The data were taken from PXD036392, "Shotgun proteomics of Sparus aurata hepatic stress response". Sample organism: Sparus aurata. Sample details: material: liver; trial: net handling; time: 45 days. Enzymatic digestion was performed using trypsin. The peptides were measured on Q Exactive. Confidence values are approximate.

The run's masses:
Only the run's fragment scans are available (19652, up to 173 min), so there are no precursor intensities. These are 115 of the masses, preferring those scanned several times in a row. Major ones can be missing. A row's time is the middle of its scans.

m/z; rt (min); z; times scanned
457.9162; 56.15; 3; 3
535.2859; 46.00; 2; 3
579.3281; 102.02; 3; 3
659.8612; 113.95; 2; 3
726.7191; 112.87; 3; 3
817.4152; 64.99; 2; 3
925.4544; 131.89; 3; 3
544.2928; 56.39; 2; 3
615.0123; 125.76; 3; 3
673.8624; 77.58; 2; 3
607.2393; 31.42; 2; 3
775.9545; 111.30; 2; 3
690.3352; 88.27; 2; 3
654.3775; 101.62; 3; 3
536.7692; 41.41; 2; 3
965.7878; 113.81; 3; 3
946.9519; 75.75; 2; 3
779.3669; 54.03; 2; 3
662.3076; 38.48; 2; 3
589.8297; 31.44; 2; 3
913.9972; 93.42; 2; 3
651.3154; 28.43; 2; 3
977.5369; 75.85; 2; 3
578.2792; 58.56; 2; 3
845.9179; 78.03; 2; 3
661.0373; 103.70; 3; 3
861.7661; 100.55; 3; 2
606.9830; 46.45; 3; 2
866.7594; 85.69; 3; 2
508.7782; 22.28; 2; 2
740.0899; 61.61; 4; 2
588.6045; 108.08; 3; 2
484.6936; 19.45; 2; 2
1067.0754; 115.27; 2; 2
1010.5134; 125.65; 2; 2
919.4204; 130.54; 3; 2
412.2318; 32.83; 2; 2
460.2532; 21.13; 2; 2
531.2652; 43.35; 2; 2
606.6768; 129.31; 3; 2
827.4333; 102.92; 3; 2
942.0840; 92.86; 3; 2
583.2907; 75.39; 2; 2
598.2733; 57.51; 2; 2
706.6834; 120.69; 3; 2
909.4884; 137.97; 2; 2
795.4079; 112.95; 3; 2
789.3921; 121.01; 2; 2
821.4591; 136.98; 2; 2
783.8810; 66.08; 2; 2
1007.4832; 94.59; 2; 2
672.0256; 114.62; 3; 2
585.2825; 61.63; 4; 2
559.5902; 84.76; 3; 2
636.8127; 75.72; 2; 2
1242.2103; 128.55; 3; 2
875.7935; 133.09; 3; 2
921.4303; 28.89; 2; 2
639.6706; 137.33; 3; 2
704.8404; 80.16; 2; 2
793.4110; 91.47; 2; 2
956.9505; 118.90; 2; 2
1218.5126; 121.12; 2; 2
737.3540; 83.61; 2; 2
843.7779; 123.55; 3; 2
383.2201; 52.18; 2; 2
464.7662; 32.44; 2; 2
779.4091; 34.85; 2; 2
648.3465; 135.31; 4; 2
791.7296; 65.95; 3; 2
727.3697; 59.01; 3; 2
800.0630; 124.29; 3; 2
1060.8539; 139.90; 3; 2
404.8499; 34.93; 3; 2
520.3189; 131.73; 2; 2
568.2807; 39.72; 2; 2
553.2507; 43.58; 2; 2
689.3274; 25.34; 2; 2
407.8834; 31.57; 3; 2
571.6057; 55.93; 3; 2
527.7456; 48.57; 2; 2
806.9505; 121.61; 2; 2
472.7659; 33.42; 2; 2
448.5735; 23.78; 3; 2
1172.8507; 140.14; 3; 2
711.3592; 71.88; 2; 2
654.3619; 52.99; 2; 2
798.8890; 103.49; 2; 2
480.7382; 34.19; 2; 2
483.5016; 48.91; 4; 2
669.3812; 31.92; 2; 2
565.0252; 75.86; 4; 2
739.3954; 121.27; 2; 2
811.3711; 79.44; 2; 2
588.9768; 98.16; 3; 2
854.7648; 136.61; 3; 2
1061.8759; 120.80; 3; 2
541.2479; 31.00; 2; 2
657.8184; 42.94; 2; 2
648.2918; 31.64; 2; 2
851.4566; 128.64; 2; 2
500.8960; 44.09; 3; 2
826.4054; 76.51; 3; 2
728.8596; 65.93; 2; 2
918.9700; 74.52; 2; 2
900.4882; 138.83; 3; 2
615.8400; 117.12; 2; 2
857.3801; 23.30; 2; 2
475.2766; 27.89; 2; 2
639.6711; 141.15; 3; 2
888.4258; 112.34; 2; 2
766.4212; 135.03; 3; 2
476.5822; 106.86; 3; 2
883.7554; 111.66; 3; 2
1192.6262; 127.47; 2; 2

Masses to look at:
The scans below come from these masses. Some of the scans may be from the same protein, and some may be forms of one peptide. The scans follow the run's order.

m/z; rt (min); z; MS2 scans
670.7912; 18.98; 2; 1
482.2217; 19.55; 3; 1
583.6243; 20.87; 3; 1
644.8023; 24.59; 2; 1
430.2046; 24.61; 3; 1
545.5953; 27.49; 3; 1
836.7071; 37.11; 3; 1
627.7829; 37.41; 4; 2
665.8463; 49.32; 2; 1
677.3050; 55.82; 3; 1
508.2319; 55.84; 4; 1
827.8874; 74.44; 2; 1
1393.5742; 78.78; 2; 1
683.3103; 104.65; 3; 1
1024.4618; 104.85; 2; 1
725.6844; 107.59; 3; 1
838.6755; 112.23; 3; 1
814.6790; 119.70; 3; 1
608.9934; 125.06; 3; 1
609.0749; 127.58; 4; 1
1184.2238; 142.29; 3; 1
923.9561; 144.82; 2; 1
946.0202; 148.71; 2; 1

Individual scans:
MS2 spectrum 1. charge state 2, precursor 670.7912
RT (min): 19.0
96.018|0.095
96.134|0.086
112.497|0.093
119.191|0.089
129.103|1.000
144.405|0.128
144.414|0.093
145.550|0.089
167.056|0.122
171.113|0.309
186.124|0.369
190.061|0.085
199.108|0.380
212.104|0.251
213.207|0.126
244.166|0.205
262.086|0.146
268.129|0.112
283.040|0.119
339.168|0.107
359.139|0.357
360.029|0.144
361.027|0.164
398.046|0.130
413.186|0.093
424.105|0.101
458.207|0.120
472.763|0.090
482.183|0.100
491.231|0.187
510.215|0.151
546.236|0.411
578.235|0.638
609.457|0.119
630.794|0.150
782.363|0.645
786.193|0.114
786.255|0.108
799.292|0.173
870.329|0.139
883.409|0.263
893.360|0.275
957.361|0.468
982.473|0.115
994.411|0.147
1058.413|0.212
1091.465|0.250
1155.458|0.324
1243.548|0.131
Fragment matches: [(510.215, "y4"), (799.292, "y6 +C[Carbamidomethyl]E"), (870.329, "y7 +A"), (957.361, "y8 +S"), (1058.413, "y9 +T"), (1155.458, "y10 +P"), (578.235, "y10²⁺"), (186.124, "b2 +GK"), (893.360, "y8-CH4SO"), (994.411, "y9-CH4SO"), (1091.465, "y10-CH4SO"), (546.236, "y10-CH4SO²⁺")]
Proposed peptide: GKPTSAC[Carbamidomethyl]EMM[Oxidation]GR
Estimated probability: 50%
Also possible: GKPTSAC[Carbamidomethyl]EM[Oxidation]MGR - 50%
Protein: a variant or close relative of UDP-glucuronosyltransferase (LOC115582280, A0A671U414)

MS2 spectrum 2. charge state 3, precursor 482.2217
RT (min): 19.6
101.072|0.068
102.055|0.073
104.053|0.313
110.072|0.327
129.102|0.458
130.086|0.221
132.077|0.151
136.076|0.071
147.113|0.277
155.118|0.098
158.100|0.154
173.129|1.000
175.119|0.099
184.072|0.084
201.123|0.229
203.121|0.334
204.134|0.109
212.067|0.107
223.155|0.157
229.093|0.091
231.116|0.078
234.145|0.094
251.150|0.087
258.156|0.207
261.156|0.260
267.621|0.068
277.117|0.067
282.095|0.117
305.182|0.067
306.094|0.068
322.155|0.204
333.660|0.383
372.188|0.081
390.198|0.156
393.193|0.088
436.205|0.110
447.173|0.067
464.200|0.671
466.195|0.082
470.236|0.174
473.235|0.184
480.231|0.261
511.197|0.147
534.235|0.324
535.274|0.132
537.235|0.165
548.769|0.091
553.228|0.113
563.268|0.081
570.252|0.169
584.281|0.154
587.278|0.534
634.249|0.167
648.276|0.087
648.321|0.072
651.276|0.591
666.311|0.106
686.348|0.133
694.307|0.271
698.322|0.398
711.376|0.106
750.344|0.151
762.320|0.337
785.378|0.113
Fragment matches: [(147.113, "y1 +K"), (234.145, "y2 +S"), (305.182, "y3 +A"), (648.321, "y6 +DEV"), (785.378, "y7 +H"), (393.193, "y7²⁺"), (129.102, "y1-H2O"), (130.086, "y1-NH3"), (548.769, "y10-NH3²⁺"), (101.072, "immonium Q"), (102.055, "immonium E"), (110.072, "immonium H")]
Proposed peptide: NC[Carbamidomethyl]GQTVHDEVASK
Estimated probability: 90%
Protein: Hepatocyte growth factor-regulated tyrosine kinase substrate (HGS, A0A671YZJ3)

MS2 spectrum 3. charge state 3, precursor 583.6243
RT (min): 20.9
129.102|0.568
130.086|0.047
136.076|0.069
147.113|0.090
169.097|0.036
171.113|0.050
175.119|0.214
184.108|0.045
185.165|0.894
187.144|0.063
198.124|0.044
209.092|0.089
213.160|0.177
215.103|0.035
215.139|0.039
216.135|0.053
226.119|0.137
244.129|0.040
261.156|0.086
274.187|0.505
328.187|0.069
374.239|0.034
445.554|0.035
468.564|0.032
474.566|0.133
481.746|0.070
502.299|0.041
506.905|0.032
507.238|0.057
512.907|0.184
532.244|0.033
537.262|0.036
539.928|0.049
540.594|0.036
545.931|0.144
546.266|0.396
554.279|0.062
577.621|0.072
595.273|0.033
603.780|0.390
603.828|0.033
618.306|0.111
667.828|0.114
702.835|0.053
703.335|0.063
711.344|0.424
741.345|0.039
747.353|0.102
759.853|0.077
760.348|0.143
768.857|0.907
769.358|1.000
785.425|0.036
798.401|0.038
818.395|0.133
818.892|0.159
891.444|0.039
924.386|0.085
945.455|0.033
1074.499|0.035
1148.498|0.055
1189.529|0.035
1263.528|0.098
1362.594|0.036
Fragment matches: [(175.119, "y1 +R"), (274.187, "y2 +V"), (502.299, "y4 +VE"), (481.746, "y8²⁺"), (546.266, "y9²⁺ +E"), (603.780, "y10²⁺ +D"), (667.828, "y11²⁺ +K"), (711.344, "y12²⁺ +S"), (474.566, "y12³⁺"), (768.857, "y13²⁺ +D"), (512.907, "y13³⁺"), (818.395, "y14²⁺ +V"), (545.931, "y14³⁺"), (213.160, "b2 +LV"), (328.187, "b3 +D"), (785.425, "y7-NH3"), (945.455, "y8-NH3"), (1074.499, "y9-NH3"), (537.262, "y9-H2O²⁺"), (1189.529, "y10-NH3"), (702.835, "y12-NH3²⁺"), (759.853, "y13-H2O²⁺"), (760.348, "y13-NH3²⁺"), (185.165, "a2"), (577.621, "precursor-H2O³⁺"), (198.124, "internal SK-H2O"), (215.103, "internal VD"), (216.135, "internal SK"), (244.129, "internal KD"), (703.335, "y12-NH3²⁺ M+1"), (769.358, "y13²⁺ M+1"), (818.892, "y14²⁺ M+1")]
Proposed peptide: LVDSKDEC[Carbamidomethyl]SGRVEVR
Estimated probability: 99%
Protein: Soluble scavenger receptor cysteine-rich domain-containing protein SSC5D (LOC115573554, A0A671VY82) (or a close relative)

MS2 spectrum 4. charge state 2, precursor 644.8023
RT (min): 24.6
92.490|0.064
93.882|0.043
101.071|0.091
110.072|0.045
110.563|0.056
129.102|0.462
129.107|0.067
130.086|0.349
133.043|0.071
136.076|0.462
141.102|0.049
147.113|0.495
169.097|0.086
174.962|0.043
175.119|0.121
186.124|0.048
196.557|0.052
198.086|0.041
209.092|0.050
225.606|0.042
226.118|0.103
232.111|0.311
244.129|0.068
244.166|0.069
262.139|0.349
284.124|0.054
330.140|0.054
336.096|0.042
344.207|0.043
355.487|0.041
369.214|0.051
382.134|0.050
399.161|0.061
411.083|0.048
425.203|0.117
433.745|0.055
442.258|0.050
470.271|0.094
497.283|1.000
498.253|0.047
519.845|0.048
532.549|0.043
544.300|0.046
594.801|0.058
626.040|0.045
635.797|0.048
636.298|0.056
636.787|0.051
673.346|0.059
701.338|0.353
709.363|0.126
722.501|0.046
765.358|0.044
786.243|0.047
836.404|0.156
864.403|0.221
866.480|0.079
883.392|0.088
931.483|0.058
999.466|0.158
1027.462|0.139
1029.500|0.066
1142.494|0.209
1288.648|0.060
Fragment matches: [(147.113, "y1 +K"), (262.139, "y2 +D"), (425.203, "y3 +Y"), (1029.500, "y8"), (701.338, "b6"), (864.403, "b7 +Y"), (1027.462, "b8 +Y"), (1142.494, "b9 +D"), (129.102, "y1-H2O"), (130.086, "y1-NH3"), (244.129, "y2-H2O"), (133.043, "a1"), (232.111, "a2"), (673.346, "a6"), (836.404, "a7"), (999.466, "a8"), (635.797, "precursor-H2O²⁺"), (136.076, "immonium Y"), (636.298, "precursor-H2O²⁺ M+1")]
Proposed peptide: C[Carbamidomethyl]VGRVEYYDK
Estimated probability: 99%
Protein: Soluble scavenger receptor cysteine-rich domain-containing protein SSC5D (LOC115573554, A0A671VY82)

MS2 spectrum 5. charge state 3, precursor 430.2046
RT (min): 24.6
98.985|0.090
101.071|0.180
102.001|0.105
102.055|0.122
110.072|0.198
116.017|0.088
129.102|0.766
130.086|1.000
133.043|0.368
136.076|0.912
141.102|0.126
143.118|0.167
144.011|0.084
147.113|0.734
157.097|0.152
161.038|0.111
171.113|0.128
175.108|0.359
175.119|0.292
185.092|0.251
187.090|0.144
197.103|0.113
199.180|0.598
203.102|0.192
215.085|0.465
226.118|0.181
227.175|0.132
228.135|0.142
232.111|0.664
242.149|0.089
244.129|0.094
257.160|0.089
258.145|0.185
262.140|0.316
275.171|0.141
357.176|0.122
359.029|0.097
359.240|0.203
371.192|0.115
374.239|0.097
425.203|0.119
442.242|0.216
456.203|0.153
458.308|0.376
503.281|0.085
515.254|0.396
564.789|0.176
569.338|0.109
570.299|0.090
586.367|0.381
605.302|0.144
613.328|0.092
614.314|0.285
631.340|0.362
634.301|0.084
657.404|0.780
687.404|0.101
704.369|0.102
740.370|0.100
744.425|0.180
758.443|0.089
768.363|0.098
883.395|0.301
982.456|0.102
The same neutral mass as scan 4, in a different charge state and at about the same time. Recurring here: scan 4's y1, y2 and y3.
Fragment matches: [(147.113, "y1 +K"), (262.140, "y2 +D"), (425.203, "y3 +Y"), (515.254, "y8²⁺"), (564.789, "y9²⁺ +V"), (129.102, "y1-H2O"), (130.086, "y1-NH3"), (244.129, "y2-H2O"), (456.203, "b4-NH3"), (133.043, "a1"), (232.111, "a2"), (442.242, "internal GRVE"), (102.055, "immonium E"), (136.076, "immonium Y")]
Proposed peptide: C[Carbamidomethyl]VGRVEYYDK
Estimated probability: 99%
Protein: Soluble scavenger receptor cysteine-rich domain-containing protein SSC5D (LOC115573554, A0A671VY82)

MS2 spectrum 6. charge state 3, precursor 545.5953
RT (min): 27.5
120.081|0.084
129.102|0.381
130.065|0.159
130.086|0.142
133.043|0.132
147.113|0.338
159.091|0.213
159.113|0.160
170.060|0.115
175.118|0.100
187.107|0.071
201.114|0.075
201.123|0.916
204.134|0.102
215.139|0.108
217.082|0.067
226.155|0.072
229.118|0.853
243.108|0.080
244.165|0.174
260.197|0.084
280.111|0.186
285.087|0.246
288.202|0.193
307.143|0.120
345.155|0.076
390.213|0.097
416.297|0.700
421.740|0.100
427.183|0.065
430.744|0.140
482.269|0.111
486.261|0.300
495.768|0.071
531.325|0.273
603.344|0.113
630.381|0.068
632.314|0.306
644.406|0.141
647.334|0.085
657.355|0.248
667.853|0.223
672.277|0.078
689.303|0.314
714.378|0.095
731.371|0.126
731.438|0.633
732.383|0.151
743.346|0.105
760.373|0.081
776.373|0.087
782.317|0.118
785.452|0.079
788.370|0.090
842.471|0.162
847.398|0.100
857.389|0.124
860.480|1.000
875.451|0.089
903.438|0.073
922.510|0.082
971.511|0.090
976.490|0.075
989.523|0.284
Fragment matches: [(147.113, "y1 +K"), (204.134, "y2 +G"), (390.213, "y3 +W"), (632.314, "y6 +GGQ"), (760.373, "y7 +Q"), (847.398, "y8 +S"), (689.303, "b6"), (345.155, "b6²⁺"), (788.370, "b7 +V"), (129.102, "y1-H2O"), (130.086, "y1-NH3"), (187.107, "y2-NH3"), (743.346, "y7-NH3"), (672.277, "b6-NH3"), (857.389, "b8-H2O"), (133.043, "a1"), (159.091, "immonium W")]
Proposed peptide: C[Carbamidomethyl]SGRVEVSQGGQWGK
Estimated probability: 99%
Protein: Soluble scavenger receptor cysteine-rich domain-containing protein SSC5D (LOC115573554, A0A671VY82)

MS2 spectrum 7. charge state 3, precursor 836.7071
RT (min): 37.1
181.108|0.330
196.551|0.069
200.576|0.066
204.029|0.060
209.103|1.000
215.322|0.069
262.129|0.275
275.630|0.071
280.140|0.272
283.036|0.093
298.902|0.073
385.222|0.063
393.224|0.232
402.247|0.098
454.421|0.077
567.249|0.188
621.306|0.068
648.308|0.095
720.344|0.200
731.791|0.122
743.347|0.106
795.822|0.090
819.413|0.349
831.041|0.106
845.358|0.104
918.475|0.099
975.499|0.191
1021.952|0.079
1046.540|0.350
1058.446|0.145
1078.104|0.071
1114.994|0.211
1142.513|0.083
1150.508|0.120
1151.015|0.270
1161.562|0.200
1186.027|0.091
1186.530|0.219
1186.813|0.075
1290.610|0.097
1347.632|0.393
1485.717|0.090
Fragment matches: [(402.247, "y3 +NIR"), (720.344, "y6 +C[Carbamidomethyl]SA"), (819.413, "y7 +V"), (918.475, "y8 +V"), (975.499, "y9 +G"), (1046.540, "y10 +A"), (1161.562, "y11 +D"), (1290.610, "y12 +E"), (1347.632, "y13 +G"), (1058.446, "y20²⁺"), (1114.994, "y21²⁺ +L"), (1150.508, "y22²⁺ +A"), (1186.027, "y23²⁺ +A"), (209.103, "b2 +HA"), (280.140, "b3 +A"), (393.224, "b4 +L"), (731.791, "b14²⁺"), (795.822, "b16²⁺ +AG"), (845.358, "b17²⁺ +V"), (385.222, "y3-NH3"), (262.129, "b3-H2O"), (181.108, "a2"), (1151.015, "y22²⁺ M+1"), (1186.530, "y23²⁺ M+1")]
Proposed peptide: HAALGENNC[Carbamidomethyl]GHGEDAGVVC[Carbamidomethyl]SANIR
Estimated probability: 99%
Protein: Soluble scavenger receptor cysteine-rich domain-containing protein SSC5D (LOC115573554, A0A671VY82)

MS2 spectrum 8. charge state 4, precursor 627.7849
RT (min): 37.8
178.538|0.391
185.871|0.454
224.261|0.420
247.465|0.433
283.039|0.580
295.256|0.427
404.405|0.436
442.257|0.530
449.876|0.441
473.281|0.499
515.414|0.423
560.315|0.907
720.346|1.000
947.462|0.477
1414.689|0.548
Fragment matches: [(473.281, "y4"), (560.315, "y5 +S"), (720.346, "y6 +C[Carbamidomethyl]")]
Proposed peptide: HAALGENNC[Carbamidomethyl]GHGEDAGVVC[Carbamidomethyl]SANIR
Estimated probability: 60%
Protein: Soluble scavenger receptor cysteine-rich domain-containing protein SSC5D (LOC115573554, A0A671VY82), if the peptide is right

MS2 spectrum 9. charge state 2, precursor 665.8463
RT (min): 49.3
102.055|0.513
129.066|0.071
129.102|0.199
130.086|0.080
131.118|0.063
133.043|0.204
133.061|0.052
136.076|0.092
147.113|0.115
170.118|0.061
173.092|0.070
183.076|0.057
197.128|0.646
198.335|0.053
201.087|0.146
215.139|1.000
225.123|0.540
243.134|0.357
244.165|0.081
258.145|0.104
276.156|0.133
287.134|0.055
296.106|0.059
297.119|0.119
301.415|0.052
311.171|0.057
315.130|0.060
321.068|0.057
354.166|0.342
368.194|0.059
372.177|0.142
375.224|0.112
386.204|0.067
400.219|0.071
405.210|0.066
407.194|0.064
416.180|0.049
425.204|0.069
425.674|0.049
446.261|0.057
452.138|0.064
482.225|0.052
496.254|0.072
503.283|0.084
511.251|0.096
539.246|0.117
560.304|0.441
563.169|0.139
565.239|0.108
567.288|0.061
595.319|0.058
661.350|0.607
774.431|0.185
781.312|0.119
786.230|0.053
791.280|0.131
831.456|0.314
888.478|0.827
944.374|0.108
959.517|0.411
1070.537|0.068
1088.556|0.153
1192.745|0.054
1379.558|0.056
Fragment matches: [(147.113, "y1 +K"), (276.156, "y2 +E"), (375.224, "y3 +V"), (446.261, "y4 +A"), (503.283, "y5 +G"), (560.304, "y6 +G"), (661.350, "y7 +T"), (774.431, "y8 +L"), (831.456, "y9 +G"), (888.478, "y10 +G"), (959.517, "y11 +A"), (1088.556, "y12 +E"), (243.134, "b2 +EL"), (372.177, "b3 +E"), (129.102, "y1-H2O"), (130.086, "y1-NH3"), (258.145, "y2-H2O"), (225.123, "b2-H2O"), (354.166, "b3-H2O"), (425.204, "b4-H2O"), (482.225, "b5-H2O"), (539.246, "b6-H2O"), (102.055, "a1"), (215.139, "a2"), (129.066, "internal AG"), (173.092, "internal EA-CO"), (183.076, "internal EA-H2O"), (201.087, "internal EA"), (287.134, "internal TGGA"), (315.130, "internal EAGG")]
Proposed peptide: ELEAGGLTGGAVEK
Estimated probability: 99%
Protein: Glucose-6-phosphate isomerase (GPI, A0A671TGH4)

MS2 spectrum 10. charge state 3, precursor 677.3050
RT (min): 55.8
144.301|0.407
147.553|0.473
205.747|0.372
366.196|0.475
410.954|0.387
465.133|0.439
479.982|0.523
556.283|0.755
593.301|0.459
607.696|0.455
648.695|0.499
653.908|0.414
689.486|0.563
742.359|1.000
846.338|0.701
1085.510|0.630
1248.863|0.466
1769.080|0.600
Fragment matches: [(846.338, "y7"), (556.283, "b5"), (742.359, "b6 +W"), (1085.510, "b9 +LDD")]
Proposed peptide: GRDQVWLDDVEC[Carbamidomethyl]SGHEK
Estimated probability: 90%
Protein: Soluble scavenger receptor cysteine-rich domain-containing protein SSC5D (LOC115573554, A0A671VY82)

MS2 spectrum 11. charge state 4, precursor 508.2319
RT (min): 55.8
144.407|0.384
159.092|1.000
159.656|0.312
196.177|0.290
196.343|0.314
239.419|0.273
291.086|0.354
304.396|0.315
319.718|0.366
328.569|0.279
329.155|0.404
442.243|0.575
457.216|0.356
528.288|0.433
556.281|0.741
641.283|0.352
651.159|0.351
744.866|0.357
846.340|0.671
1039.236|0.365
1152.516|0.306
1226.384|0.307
Fragment matches: [(846.340, "y7"), (329.155, "b3 +GRD"), (457.216, "b4 +Q"), (556.281, "b5 +V"), (528.288, "a5"), (159.092, "immonium W")]
Proposed peptide: GRDQVWLDDVEC[Carbamidomethyl]SGHEK
Estimated probability: 90%
Protein: Soluble scavenger receptor cysteine-rich domain-containing protein SSC5D (LOC115573554, A0A671VY82)

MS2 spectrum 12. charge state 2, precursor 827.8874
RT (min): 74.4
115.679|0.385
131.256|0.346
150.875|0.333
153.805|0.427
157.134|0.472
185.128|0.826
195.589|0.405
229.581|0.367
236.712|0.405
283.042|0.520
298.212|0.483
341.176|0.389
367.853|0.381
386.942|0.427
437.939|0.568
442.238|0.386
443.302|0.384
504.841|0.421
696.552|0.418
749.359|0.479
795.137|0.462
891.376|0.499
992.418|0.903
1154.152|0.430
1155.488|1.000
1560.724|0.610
Fragment matches: [(891.376, "y7"), (992.418, "y8 +T"), (1155.488, "y9 +Y"), (185.128, "b2 +AL"), (298.212, "b3 +L"), (157.134, "a2")]
Proposed peptide: ALLAMYTNQADQC[Carbamidomethyl]R
Estimated probability: 90%
Protein: Signal recognition particle subunit SRP72 (SRP72, A0A671UWD8)

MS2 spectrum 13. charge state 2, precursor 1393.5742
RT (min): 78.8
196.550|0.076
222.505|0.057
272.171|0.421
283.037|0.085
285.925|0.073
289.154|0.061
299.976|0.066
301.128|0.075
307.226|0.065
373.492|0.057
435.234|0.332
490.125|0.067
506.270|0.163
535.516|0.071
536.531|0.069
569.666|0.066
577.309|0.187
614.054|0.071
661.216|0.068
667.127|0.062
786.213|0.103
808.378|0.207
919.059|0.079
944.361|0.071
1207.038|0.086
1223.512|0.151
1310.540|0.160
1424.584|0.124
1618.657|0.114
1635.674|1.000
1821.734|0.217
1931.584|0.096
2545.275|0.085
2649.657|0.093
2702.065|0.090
Fragment matches: [(272.171, "y2 +PR"), (435.234, "y3 +Y"), (506.270, "y4 +A"), (577.309, "y5 +A"), (808.378, "y7 +C[Carbamidomethyl]A"), (1223.512, "y11"), (1310.540, "y12 +S"), (1424.584, "y13 +N"), (1635.674, "y15 +PN"), (1821.734, "y17 +GE"), (1618.657, "y15-NH3"), (301.128, "internal WN")]
Proposed peptide: LSEGYWNDGEPNNSGNEDC[Carbamidomethyl]AAAYPR
Estimated probability: 90%
Protein: C-type lectin domain family 4 member M-like (LOC115566269, A0A671U7I0)

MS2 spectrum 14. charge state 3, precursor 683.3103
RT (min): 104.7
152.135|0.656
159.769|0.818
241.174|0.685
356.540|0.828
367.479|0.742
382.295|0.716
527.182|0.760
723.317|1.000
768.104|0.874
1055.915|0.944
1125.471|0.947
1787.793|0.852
Fragment matches: [(1125.471, "y9"), (723.317, "b6")]
Proposed peptide: HGDVWQTVC[Carbamidomethyl]DTDWTLSK
Estimated probability: 60%
Protein: Soluble scavenger receptor cysteine-rich domain-containing protein SSC5D (LOC115573554, A0A671VY82), if the peptide is right

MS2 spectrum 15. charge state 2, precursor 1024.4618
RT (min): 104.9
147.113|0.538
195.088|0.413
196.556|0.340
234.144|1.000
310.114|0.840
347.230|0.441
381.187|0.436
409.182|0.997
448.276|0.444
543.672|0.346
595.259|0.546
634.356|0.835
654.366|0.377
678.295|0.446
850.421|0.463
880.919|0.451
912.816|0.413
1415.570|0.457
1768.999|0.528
Fragment matches: [(147.113, "y1 +K"), (234.144, "y2 +S"), (347.230, "y3 +L"), (448.276, "y4 +T"), (634.356, "y5 +W"), (850.421, "y7 +TD"), (195.088, "b2 +HG"), (310.114, "b3 +D"), (409.182, "b4 +V"), (595.259, "b5 +W"), (381.187, "a4")]
Proposed peptide: HGDVWQTVC[Carbamidomethyl]DTDWTLSK
Estimated probability: 99%
Protein: Soluble scavenger receptor cysteine-rich domain-containing protein SSC5D (LOC115573554, A0A671VY82)

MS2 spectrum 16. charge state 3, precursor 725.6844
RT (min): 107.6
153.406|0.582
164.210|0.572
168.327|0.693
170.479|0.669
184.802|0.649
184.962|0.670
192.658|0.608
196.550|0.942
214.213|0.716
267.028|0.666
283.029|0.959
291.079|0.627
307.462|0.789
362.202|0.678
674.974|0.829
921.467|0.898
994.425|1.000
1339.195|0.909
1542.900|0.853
Fragment matches: [(362.202, "y3 +SQK"), (921.467, "y8"), (994.425, "b9")]
Proposed peptide: YSGHETATFIFPSVEFSQK
Estimated probability: 60%
Protein: a variant or close relative of Soluble scavenger receptor cysteine-rich domain-containing protein SSC5D (LOC115573554, A0A671VY82), if the peptide is right

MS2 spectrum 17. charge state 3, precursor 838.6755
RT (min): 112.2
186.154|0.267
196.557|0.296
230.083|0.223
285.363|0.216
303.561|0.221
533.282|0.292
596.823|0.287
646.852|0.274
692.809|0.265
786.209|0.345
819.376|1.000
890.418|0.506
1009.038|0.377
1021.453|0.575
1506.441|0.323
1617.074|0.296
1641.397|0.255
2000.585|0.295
Fragment matches: [(533.282, "y4"), (819.376, "y7 +NGD"), (890.418, "y8 +A"), (1021.453, "y9 +M")]
Proposed peptide: SQWGTVC[Carbamidomethyl]DDEWEMANGDVVC[Carbamidomethyl]R
Estimated probability: 60%
Protein: Soluble scavenger receptor cysteine-rich domain-containing protein SSC5D (LOC115573554, A0A671VY82), if the peptide is right

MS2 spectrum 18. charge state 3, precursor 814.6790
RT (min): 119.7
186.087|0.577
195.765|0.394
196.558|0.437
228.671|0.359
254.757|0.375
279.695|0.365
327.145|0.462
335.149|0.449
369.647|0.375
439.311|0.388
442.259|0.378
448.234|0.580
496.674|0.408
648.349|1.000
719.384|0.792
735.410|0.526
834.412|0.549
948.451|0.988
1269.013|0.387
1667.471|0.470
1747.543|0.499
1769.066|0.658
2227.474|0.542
Fragment matches: [(335.149, "y2 +C[Carbamidomethyl]R"), (448.234, "y3 +L"), (648.349, "y5 +TV"), (719.384, "y6 +A"), (834.412, "y7 +D"), (948.451, "y8 +N"), (186.087, "b2 +GQ")]
Proposed peptide: GQWGTVC[Carbamidomethyl]GESWDMNDATVLC[Carbamidomethyl]R
Estimated probability: 90%
Protein: Soluble scavenger receptor cysteine-rich domain-containing protein SSC5D (LOC115573554, A0A671VY82)

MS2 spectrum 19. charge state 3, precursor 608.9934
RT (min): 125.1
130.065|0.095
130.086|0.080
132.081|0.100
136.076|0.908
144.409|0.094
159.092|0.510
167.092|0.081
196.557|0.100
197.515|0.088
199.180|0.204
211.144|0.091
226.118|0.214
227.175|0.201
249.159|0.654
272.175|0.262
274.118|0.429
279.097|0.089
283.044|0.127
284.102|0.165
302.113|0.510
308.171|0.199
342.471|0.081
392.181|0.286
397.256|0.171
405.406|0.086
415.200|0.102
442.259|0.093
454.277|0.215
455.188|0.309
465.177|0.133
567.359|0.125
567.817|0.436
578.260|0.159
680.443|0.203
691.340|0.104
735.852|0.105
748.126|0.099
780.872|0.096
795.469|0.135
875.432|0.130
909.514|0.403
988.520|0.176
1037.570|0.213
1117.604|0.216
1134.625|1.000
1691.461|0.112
Fragment matches: [(397.256, "y3 +HLK"), (454.277, "y4 +G"), (567.359, "y5 +L"), (680.443, "y6 +L"), (795.469, "y7 +D"), (909.514, "y8 +N"), (1037.570, "y9 +Q"), (1134.625, "y10 +P"), (567.817, "y10²⁺"), (392.181, "b3 +LYD"), (578.260, "b4 +W"), (691.340, "b5 +I"), (130.086, "y1-NH3"), (1117.604, "y10-NH3"), (249.159, "a2"), (199.180, "internal LL-CO"), (211.144, "internal IP"), (226.118, "internal PQ"), (227.175, "internal LL"), (274.118, "internal DW-CO"), (279.097, "internal YD"), (302.113, "internal DW"), (308.171, "internal LGH"), (415.200, "internal DWI"), (455.188, "internal PQND"), (465.177, "internal YDW"), (136.076, "immonium Y"), (159.092, "immonium W")]
Proposed peptide: LYDWIPQNDLLGHLK
Estimated probability: 99%
Protein: a variant or close relative of UDP-glucuronosyltransferase (LOC115582280, A0A671U414)

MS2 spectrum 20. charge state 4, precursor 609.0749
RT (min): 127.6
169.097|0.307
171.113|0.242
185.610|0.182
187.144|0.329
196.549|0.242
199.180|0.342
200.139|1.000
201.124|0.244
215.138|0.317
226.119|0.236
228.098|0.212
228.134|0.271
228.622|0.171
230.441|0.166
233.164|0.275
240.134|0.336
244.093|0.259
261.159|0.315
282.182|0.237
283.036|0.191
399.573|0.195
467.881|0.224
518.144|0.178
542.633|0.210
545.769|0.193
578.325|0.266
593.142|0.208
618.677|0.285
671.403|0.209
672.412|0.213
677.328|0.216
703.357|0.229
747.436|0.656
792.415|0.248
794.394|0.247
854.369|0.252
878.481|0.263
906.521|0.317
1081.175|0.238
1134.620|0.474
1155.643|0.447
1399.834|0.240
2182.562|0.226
Fragment matches: [(1155.643, "y10"), (578.325, "y10²⁺"), (792.415, "y14²⁺"), (228.134, "b2 +NI"), (794.394, "b14²⁺"), (200.139, "a2")]
Proposed peptide: NILIC[Carbamidomethyl]HVSGFHPPDITIQLMK
Estimated probability: 60%
Protein: Beta-2-microglobulin (LOC115595308, A0A671TNM3), if the peptide is right

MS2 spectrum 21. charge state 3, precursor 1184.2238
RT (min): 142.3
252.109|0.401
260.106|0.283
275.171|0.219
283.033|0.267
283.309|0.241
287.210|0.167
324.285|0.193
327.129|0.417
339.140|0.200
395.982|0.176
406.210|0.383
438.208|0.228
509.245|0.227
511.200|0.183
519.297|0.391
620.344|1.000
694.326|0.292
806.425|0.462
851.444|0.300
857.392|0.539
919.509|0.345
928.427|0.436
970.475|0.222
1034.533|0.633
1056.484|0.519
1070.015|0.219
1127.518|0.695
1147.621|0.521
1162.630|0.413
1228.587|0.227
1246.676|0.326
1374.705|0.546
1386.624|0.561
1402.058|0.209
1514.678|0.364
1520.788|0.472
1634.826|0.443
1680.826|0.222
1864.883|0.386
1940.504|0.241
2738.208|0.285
Fragment matches: [(275.171, "y2 +QK"), (406.210, "y3 +M"), (519.297, "y4 +L"), (620.344, "y5 +T"), (806.425, "y6 +W"), (919.509, "y7 +L"), (1034.533, "y8 +D"), (1147.621, "y9 +L"), (1246.676, "y10 +V"), (1864.883, "y16"), (252.109, "b2 +HN"), (339.140, "b3 +S"), (438.208, "b4 +V"), (509.245, "b5 +A"), (694.326, "b7 +GQ"), (857.392, "b8 +Y"), (928.427, "b9 +A"), (1056.484, "b10 +Q"), (1127.518, "b11 +A"), (1386.624, "b13 +C[Carbamidomethyl]V"), (1514.678, "b14 +Q"), (260.106, "internal C[Carbamidomethyl]V")]
Proposed peptide: HNSVAGQYAQAC[Carbamidomethyl]VQTAGQC[Carbamidomethyl]GTDVLDLWTLMQK
Estimated probability: 99%
Protein: Isoamyl acetate-hydrolyzing esterase 1 homolog (IAH1, A0A671YQR7)

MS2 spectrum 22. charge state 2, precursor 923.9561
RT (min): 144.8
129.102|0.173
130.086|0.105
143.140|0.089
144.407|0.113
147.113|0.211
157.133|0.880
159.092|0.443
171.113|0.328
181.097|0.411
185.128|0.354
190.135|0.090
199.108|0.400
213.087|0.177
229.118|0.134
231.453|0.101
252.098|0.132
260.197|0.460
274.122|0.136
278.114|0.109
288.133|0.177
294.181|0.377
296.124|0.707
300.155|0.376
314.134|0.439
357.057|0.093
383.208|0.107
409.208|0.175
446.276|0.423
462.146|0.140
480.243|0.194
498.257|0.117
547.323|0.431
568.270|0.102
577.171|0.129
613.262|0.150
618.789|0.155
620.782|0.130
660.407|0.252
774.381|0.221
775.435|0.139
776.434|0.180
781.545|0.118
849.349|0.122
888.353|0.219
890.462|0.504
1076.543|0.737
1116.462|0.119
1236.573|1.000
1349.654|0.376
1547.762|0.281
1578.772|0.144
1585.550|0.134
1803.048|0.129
Fragment matches: [(147.113, "y1 +K"), (260.197, "y2 +L"), (446.276, "y3 +W"), (547.323, "y4 +T"), (660.407, "y5 +I"), (775.435, "y6 +D"), (890.462, "y7 +D"), (1076.543, "y8 +W"), (1236.573, "y9 +C[Carbamidomethyl]"), (618.789, "y9²⁺"), (1349.654, "y10 +L"), (1547.762, "y12 +PT"), (774.381, "y12²⁺"), (185.128, "b2 +AI"), (300.155, "b3 +D"), (498.257, "b5 +PT"), (129.102, "y1-H2O"), (130.086, "y1-NH3"), (480.243, "b5-H2O"), (157.133, "a2"), (171.113, "internal PT-CO"), (181.097, "internal PT-H2O"), (199.108, "internal PT"), (213.087, "internal DP"), (229.118, "internal ID"), (274.122, "internal LC[Carbamidomethyl]"), (288.133, "internal TW"), (296.124, "internal DPT-H2O"), (314.134, "internal DPT"), (462.146, "internal C[Carbamidomethyl]WD"), (577.171, "internal C[Carbamidomethyl]WDD"), (159.092, "immonium W")]
Proposed peptide: AIDPTLC[Carbamidomethyl]WDDITWLK
Estimated probability: 99%
Protein: (S)-2-hydroxy-acid oxidase (hao1, A0A671VAE1)

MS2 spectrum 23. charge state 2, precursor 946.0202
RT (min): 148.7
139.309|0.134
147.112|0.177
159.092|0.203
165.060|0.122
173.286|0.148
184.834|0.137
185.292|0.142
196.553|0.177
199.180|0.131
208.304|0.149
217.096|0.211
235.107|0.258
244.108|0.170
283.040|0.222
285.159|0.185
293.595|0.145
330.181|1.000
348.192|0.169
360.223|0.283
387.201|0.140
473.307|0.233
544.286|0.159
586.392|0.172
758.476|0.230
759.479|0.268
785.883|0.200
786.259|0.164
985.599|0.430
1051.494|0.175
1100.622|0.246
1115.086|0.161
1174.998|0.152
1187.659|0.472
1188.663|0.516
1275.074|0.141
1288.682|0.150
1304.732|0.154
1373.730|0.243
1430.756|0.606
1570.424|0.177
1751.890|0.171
Fragment matches: [(147.112, "y1 +K"), (360.223, "y4 +AAA"), (473.307, "y5 +I"), (586.392, "y6 +L"), (758.476, "y8 +TA"), (985.599, "y11 +GGI"), (1100.622, "y12 +D"), (1187.659, "y13 +S"), (1373.730, "y14 +W"), (1430.756, "y15 +G"), (235.107, "b2 +FS"), (348.192, "b3 +L"), (217.096, "b2-H2O"), (330.181, "b3-H2O"), (244.108, "internal GW"), (159.092, "immonium W"), (1188.663, "y13 M+1")]
Proposed peptide: FSLLGWSDGGITALIAAAK
Estimated probability: 99%
Protein: Biphenyl hydrolase like (BPHL, A0A671VYA5)

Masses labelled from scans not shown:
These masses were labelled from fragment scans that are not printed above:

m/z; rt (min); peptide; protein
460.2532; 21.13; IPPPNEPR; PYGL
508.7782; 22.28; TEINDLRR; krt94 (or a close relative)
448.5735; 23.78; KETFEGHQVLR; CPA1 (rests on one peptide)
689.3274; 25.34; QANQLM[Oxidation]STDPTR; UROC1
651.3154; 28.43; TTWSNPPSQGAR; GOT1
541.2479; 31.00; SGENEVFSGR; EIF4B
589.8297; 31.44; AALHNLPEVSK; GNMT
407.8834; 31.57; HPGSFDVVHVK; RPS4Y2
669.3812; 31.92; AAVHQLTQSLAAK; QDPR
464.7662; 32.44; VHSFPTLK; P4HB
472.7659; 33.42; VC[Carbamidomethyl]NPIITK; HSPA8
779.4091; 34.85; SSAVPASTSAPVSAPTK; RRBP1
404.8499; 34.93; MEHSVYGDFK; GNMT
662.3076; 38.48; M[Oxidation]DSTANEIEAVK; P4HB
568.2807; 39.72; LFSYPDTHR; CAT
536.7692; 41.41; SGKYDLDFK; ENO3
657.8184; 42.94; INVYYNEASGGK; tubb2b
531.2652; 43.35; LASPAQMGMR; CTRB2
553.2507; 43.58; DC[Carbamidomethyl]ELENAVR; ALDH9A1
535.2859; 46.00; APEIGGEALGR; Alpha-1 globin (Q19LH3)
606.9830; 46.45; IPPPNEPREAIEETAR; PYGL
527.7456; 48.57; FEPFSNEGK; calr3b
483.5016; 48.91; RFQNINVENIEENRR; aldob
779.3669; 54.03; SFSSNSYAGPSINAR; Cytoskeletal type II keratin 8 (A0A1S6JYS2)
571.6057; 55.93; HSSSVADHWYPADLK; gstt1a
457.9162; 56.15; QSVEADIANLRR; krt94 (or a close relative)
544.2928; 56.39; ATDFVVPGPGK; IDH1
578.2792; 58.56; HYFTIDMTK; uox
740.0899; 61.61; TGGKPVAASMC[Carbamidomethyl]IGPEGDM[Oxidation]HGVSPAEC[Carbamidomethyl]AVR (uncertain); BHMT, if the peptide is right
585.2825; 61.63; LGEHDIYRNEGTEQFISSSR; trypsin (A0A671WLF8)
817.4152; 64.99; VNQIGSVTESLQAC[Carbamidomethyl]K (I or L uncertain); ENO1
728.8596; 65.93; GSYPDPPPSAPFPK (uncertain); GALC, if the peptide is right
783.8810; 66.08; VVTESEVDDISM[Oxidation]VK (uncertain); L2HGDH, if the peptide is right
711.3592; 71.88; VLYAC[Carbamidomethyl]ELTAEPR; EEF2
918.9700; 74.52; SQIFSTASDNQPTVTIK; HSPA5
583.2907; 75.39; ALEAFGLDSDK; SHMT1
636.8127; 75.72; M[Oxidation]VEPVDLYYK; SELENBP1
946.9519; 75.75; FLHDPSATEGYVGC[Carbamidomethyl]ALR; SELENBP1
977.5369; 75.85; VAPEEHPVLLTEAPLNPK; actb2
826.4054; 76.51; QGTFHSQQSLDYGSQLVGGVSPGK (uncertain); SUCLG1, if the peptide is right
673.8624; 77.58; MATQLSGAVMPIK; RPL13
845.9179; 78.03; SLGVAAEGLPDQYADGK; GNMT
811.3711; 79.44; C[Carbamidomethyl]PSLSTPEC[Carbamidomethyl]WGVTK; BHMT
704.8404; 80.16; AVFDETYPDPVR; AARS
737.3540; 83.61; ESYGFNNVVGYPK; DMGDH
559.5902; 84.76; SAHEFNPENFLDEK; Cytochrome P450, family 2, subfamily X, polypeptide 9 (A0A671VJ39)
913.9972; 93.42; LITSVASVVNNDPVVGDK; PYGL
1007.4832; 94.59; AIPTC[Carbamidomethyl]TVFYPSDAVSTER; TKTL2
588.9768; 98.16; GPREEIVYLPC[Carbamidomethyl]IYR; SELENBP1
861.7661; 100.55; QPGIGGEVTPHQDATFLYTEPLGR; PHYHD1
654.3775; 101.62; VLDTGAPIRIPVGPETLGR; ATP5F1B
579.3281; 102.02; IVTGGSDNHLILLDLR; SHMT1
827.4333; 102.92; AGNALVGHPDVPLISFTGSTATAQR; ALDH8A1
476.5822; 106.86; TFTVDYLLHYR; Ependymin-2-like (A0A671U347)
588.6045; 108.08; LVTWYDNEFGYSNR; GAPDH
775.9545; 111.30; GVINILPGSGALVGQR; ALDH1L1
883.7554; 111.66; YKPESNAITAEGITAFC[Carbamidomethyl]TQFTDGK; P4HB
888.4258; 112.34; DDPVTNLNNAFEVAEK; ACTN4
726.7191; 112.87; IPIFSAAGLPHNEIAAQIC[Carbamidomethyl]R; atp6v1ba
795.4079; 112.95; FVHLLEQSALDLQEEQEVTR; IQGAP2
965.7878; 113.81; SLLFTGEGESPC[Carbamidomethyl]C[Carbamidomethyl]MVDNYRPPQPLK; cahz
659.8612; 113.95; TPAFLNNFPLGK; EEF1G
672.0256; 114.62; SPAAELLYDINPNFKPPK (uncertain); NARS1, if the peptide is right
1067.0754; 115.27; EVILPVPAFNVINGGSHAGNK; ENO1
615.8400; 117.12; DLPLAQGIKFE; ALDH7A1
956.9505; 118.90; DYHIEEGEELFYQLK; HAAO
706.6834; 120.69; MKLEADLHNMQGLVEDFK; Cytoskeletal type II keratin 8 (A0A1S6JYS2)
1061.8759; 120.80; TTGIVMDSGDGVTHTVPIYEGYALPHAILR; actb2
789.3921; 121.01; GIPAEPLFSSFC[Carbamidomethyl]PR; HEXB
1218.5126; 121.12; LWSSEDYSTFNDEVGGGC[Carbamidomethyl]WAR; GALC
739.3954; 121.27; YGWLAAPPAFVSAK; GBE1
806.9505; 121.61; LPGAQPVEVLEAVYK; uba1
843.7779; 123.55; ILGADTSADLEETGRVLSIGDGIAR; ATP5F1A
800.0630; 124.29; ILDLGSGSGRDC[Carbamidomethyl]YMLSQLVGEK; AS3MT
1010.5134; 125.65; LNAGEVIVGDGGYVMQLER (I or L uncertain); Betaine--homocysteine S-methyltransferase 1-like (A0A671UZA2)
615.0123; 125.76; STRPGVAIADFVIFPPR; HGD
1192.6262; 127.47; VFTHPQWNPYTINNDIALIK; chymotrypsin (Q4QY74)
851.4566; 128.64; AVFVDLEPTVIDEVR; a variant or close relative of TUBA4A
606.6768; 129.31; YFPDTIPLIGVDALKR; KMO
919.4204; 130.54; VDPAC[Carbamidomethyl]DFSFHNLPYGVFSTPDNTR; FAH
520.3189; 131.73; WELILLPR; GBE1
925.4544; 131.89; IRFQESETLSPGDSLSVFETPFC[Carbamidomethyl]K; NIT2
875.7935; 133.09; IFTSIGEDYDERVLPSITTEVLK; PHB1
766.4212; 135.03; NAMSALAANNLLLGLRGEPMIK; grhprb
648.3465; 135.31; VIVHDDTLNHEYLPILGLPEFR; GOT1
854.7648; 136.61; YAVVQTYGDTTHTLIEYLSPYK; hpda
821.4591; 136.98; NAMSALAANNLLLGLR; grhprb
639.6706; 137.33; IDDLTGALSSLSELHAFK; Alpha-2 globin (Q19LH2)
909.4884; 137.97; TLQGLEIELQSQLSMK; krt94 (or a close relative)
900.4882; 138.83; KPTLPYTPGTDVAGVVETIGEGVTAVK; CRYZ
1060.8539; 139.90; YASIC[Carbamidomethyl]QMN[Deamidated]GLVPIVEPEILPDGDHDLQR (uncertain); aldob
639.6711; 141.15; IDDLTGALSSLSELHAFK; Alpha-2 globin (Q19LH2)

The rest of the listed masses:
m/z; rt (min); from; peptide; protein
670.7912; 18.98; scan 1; GKPTSAC[Carbamidomethyl]EMM[Oxidation]GR (site uncertain); a variant or close relative of UDP-glucuronosyltransferase (A0A671U414)
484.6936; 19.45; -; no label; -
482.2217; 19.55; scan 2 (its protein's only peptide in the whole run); NC[Carbamidomethyl]GQTVHDEVASK; HGS (rests on one peptide)
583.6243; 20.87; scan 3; LVDSKDEC[Carbamidomethyl]SGRVEVR; Soluble scavenger receptor cysteine-rich domain-containing protein SSC5D (A0A671VY82) (or a close relative)
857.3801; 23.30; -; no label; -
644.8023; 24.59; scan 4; C[Carbamidomethyl]VGRVEYYDK; Soluble scavenger receptor cysteine-rich domain-containing protein SSC5D (A0A671VY82)
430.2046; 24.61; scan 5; C[Carbamidomethyl]VGRVEYYDK; Soluble scavenger receptor cysteine-rich domain-containing protein SSC5D (A0A671VY82)
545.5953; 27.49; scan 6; C[Carbamidomethyl]SGRVEVSQGGQWGK; Soluble scavenger receptor cysteine-rich domain-containing protein SSC5D (A0A671VY82)
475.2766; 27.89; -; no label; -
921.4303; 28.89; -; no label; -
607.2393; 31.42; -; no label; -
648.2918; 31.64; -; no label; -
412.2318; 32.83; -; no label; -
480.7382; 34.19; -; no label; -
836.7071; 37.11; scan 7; HAALGENNC[Carbamidomethyl]GHGEDAGVVC[Carbamidomethyl]SANIR; Soluble scavenger receptor cysteine-rich domain-containing protein SSC5D (A0A671VY82)
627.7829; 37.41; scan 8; HAALGENNC[Carbamidomethyl]GHGEDAGVVC[Carbamidomethyl]SANIR (uncertain); Soluble scavenger receptor cysteine-rich domain-containing protein SSC5D (A0A671VY82), if the peptide is right
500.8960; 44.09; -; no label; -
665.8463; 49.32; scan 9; ELEAGGLTGGAVEK; GPI
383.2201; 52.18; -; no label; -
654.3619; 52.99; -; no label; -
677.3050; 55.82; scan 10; GRDQVWLDDVEC[Carbamidomethyl]SGHEK; Soluble scavenger receptor cysteine-rich domain-containing protein SSC5D (A0A671VY82)
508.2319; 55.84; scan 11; GRDQVWLDDVEC[Carbamidomethyl]SGHEK; Soluble scavenger receptor cysteine-rich domain-containing protein SSC5D (A0A671VY82)
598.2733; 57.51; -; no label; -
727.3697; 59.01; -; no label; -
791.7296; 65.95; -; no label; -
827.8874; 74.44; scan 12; ALLAMYTNQADQC[Carbamidomethyl]R; SRP72
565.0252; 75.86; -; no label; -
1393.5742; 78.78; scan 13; LSEGYWNDGEPNNSGNEDC[Carbamidomethyl]AAAYPR; C-type lectin domain family 4 member M-like (A0A671U7I0)
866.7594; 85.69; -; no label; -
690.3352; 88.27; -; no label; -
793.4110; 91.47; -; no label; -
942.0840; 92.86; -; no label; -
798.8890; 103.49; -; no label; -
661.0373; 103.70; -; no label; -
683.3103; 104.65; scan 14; HGDVWQTVC[Carbamidomethyl]DTDWTLSK (uncertain); Soluble scavenger receptor cysteine-rich domain-containing protein SSC5D (A0A671VY82), if the peptide is right
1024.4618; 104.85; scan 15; HGDVWQTVC[Carbamidomethyl]DTDWTLSK; Soluble scavenger receptor cysteine-rich domain-containing protein SSC5D (A0A671VY82)
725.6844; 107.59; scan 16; YSGHETATFIFPSVEFSQK (uncertain); a variant or close relative of Soluble scavenger receptor cysteine-rich domain-containing protein SSC5D (A0A671VY82), if the peptide is right
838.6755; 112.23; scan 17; SQWGTVC[Carbamidomethyl]DDEWEMANGDVVC[Carbamidomethyl]R (uncertain); Soluble scavenger receptor cysteine-rich domain-containing protein SSC5D (A0A671VY82), if the peptide is right
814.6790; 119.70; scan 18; GQWGTVC[Carbamidomethyl]GESWDMNDATVLC[Carbamidomethyl]R; Soluble scavenger receptor cysteine-rich domain-containing protein SSC5D (A0A671VY82)
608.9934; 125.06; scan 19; LYDWIPQNDLLGHLK; a variant or close relative of UDP-glucuronosyltransferase (A0A671U414)
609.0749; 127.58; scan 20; NILIC[Carbamidomethyl]HVSGFHPPDITIQLMK (uncertain); Beta-2-microglobulin (A0A671TNM3), if the peptide is right
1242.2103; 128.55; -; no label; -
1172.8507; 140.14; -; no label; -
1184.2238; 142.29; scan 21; HNSVAGQYAQAC[Carbamidomethyl]VQTAGQC[Carbamidomethyl]GTDVLDLWTLMQK; IAH1
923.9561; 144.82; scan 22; AIDPTLC[Carbamidomethyl]WDDITWLK; hao1
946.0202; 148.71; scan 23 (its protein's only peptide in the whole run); FSLLGWSDGGITALIAAAK; BPHL (rests on one peptide)

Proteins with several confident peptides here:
- Scans 1 and 19: 2 peptides of UDP-glucuronosyltransferase (LOC115582280, A0A671U414) or of its close relatives.
- Scans 3, 4, 5, 6, 7, 10, 11, 15 and 18: 7 peptides of Soluble scavenger receptor cysteine-rich domain-containing protein SSC5D (LOC115573554, A0A671VY82). These scans cover residues 291-307, 345-359, 516-539, 647-677 and 745-776 of its 1270 residues. 1 of the peptides could also come from a close relative. Scans 8, 14, 16 and 17 may belong here too.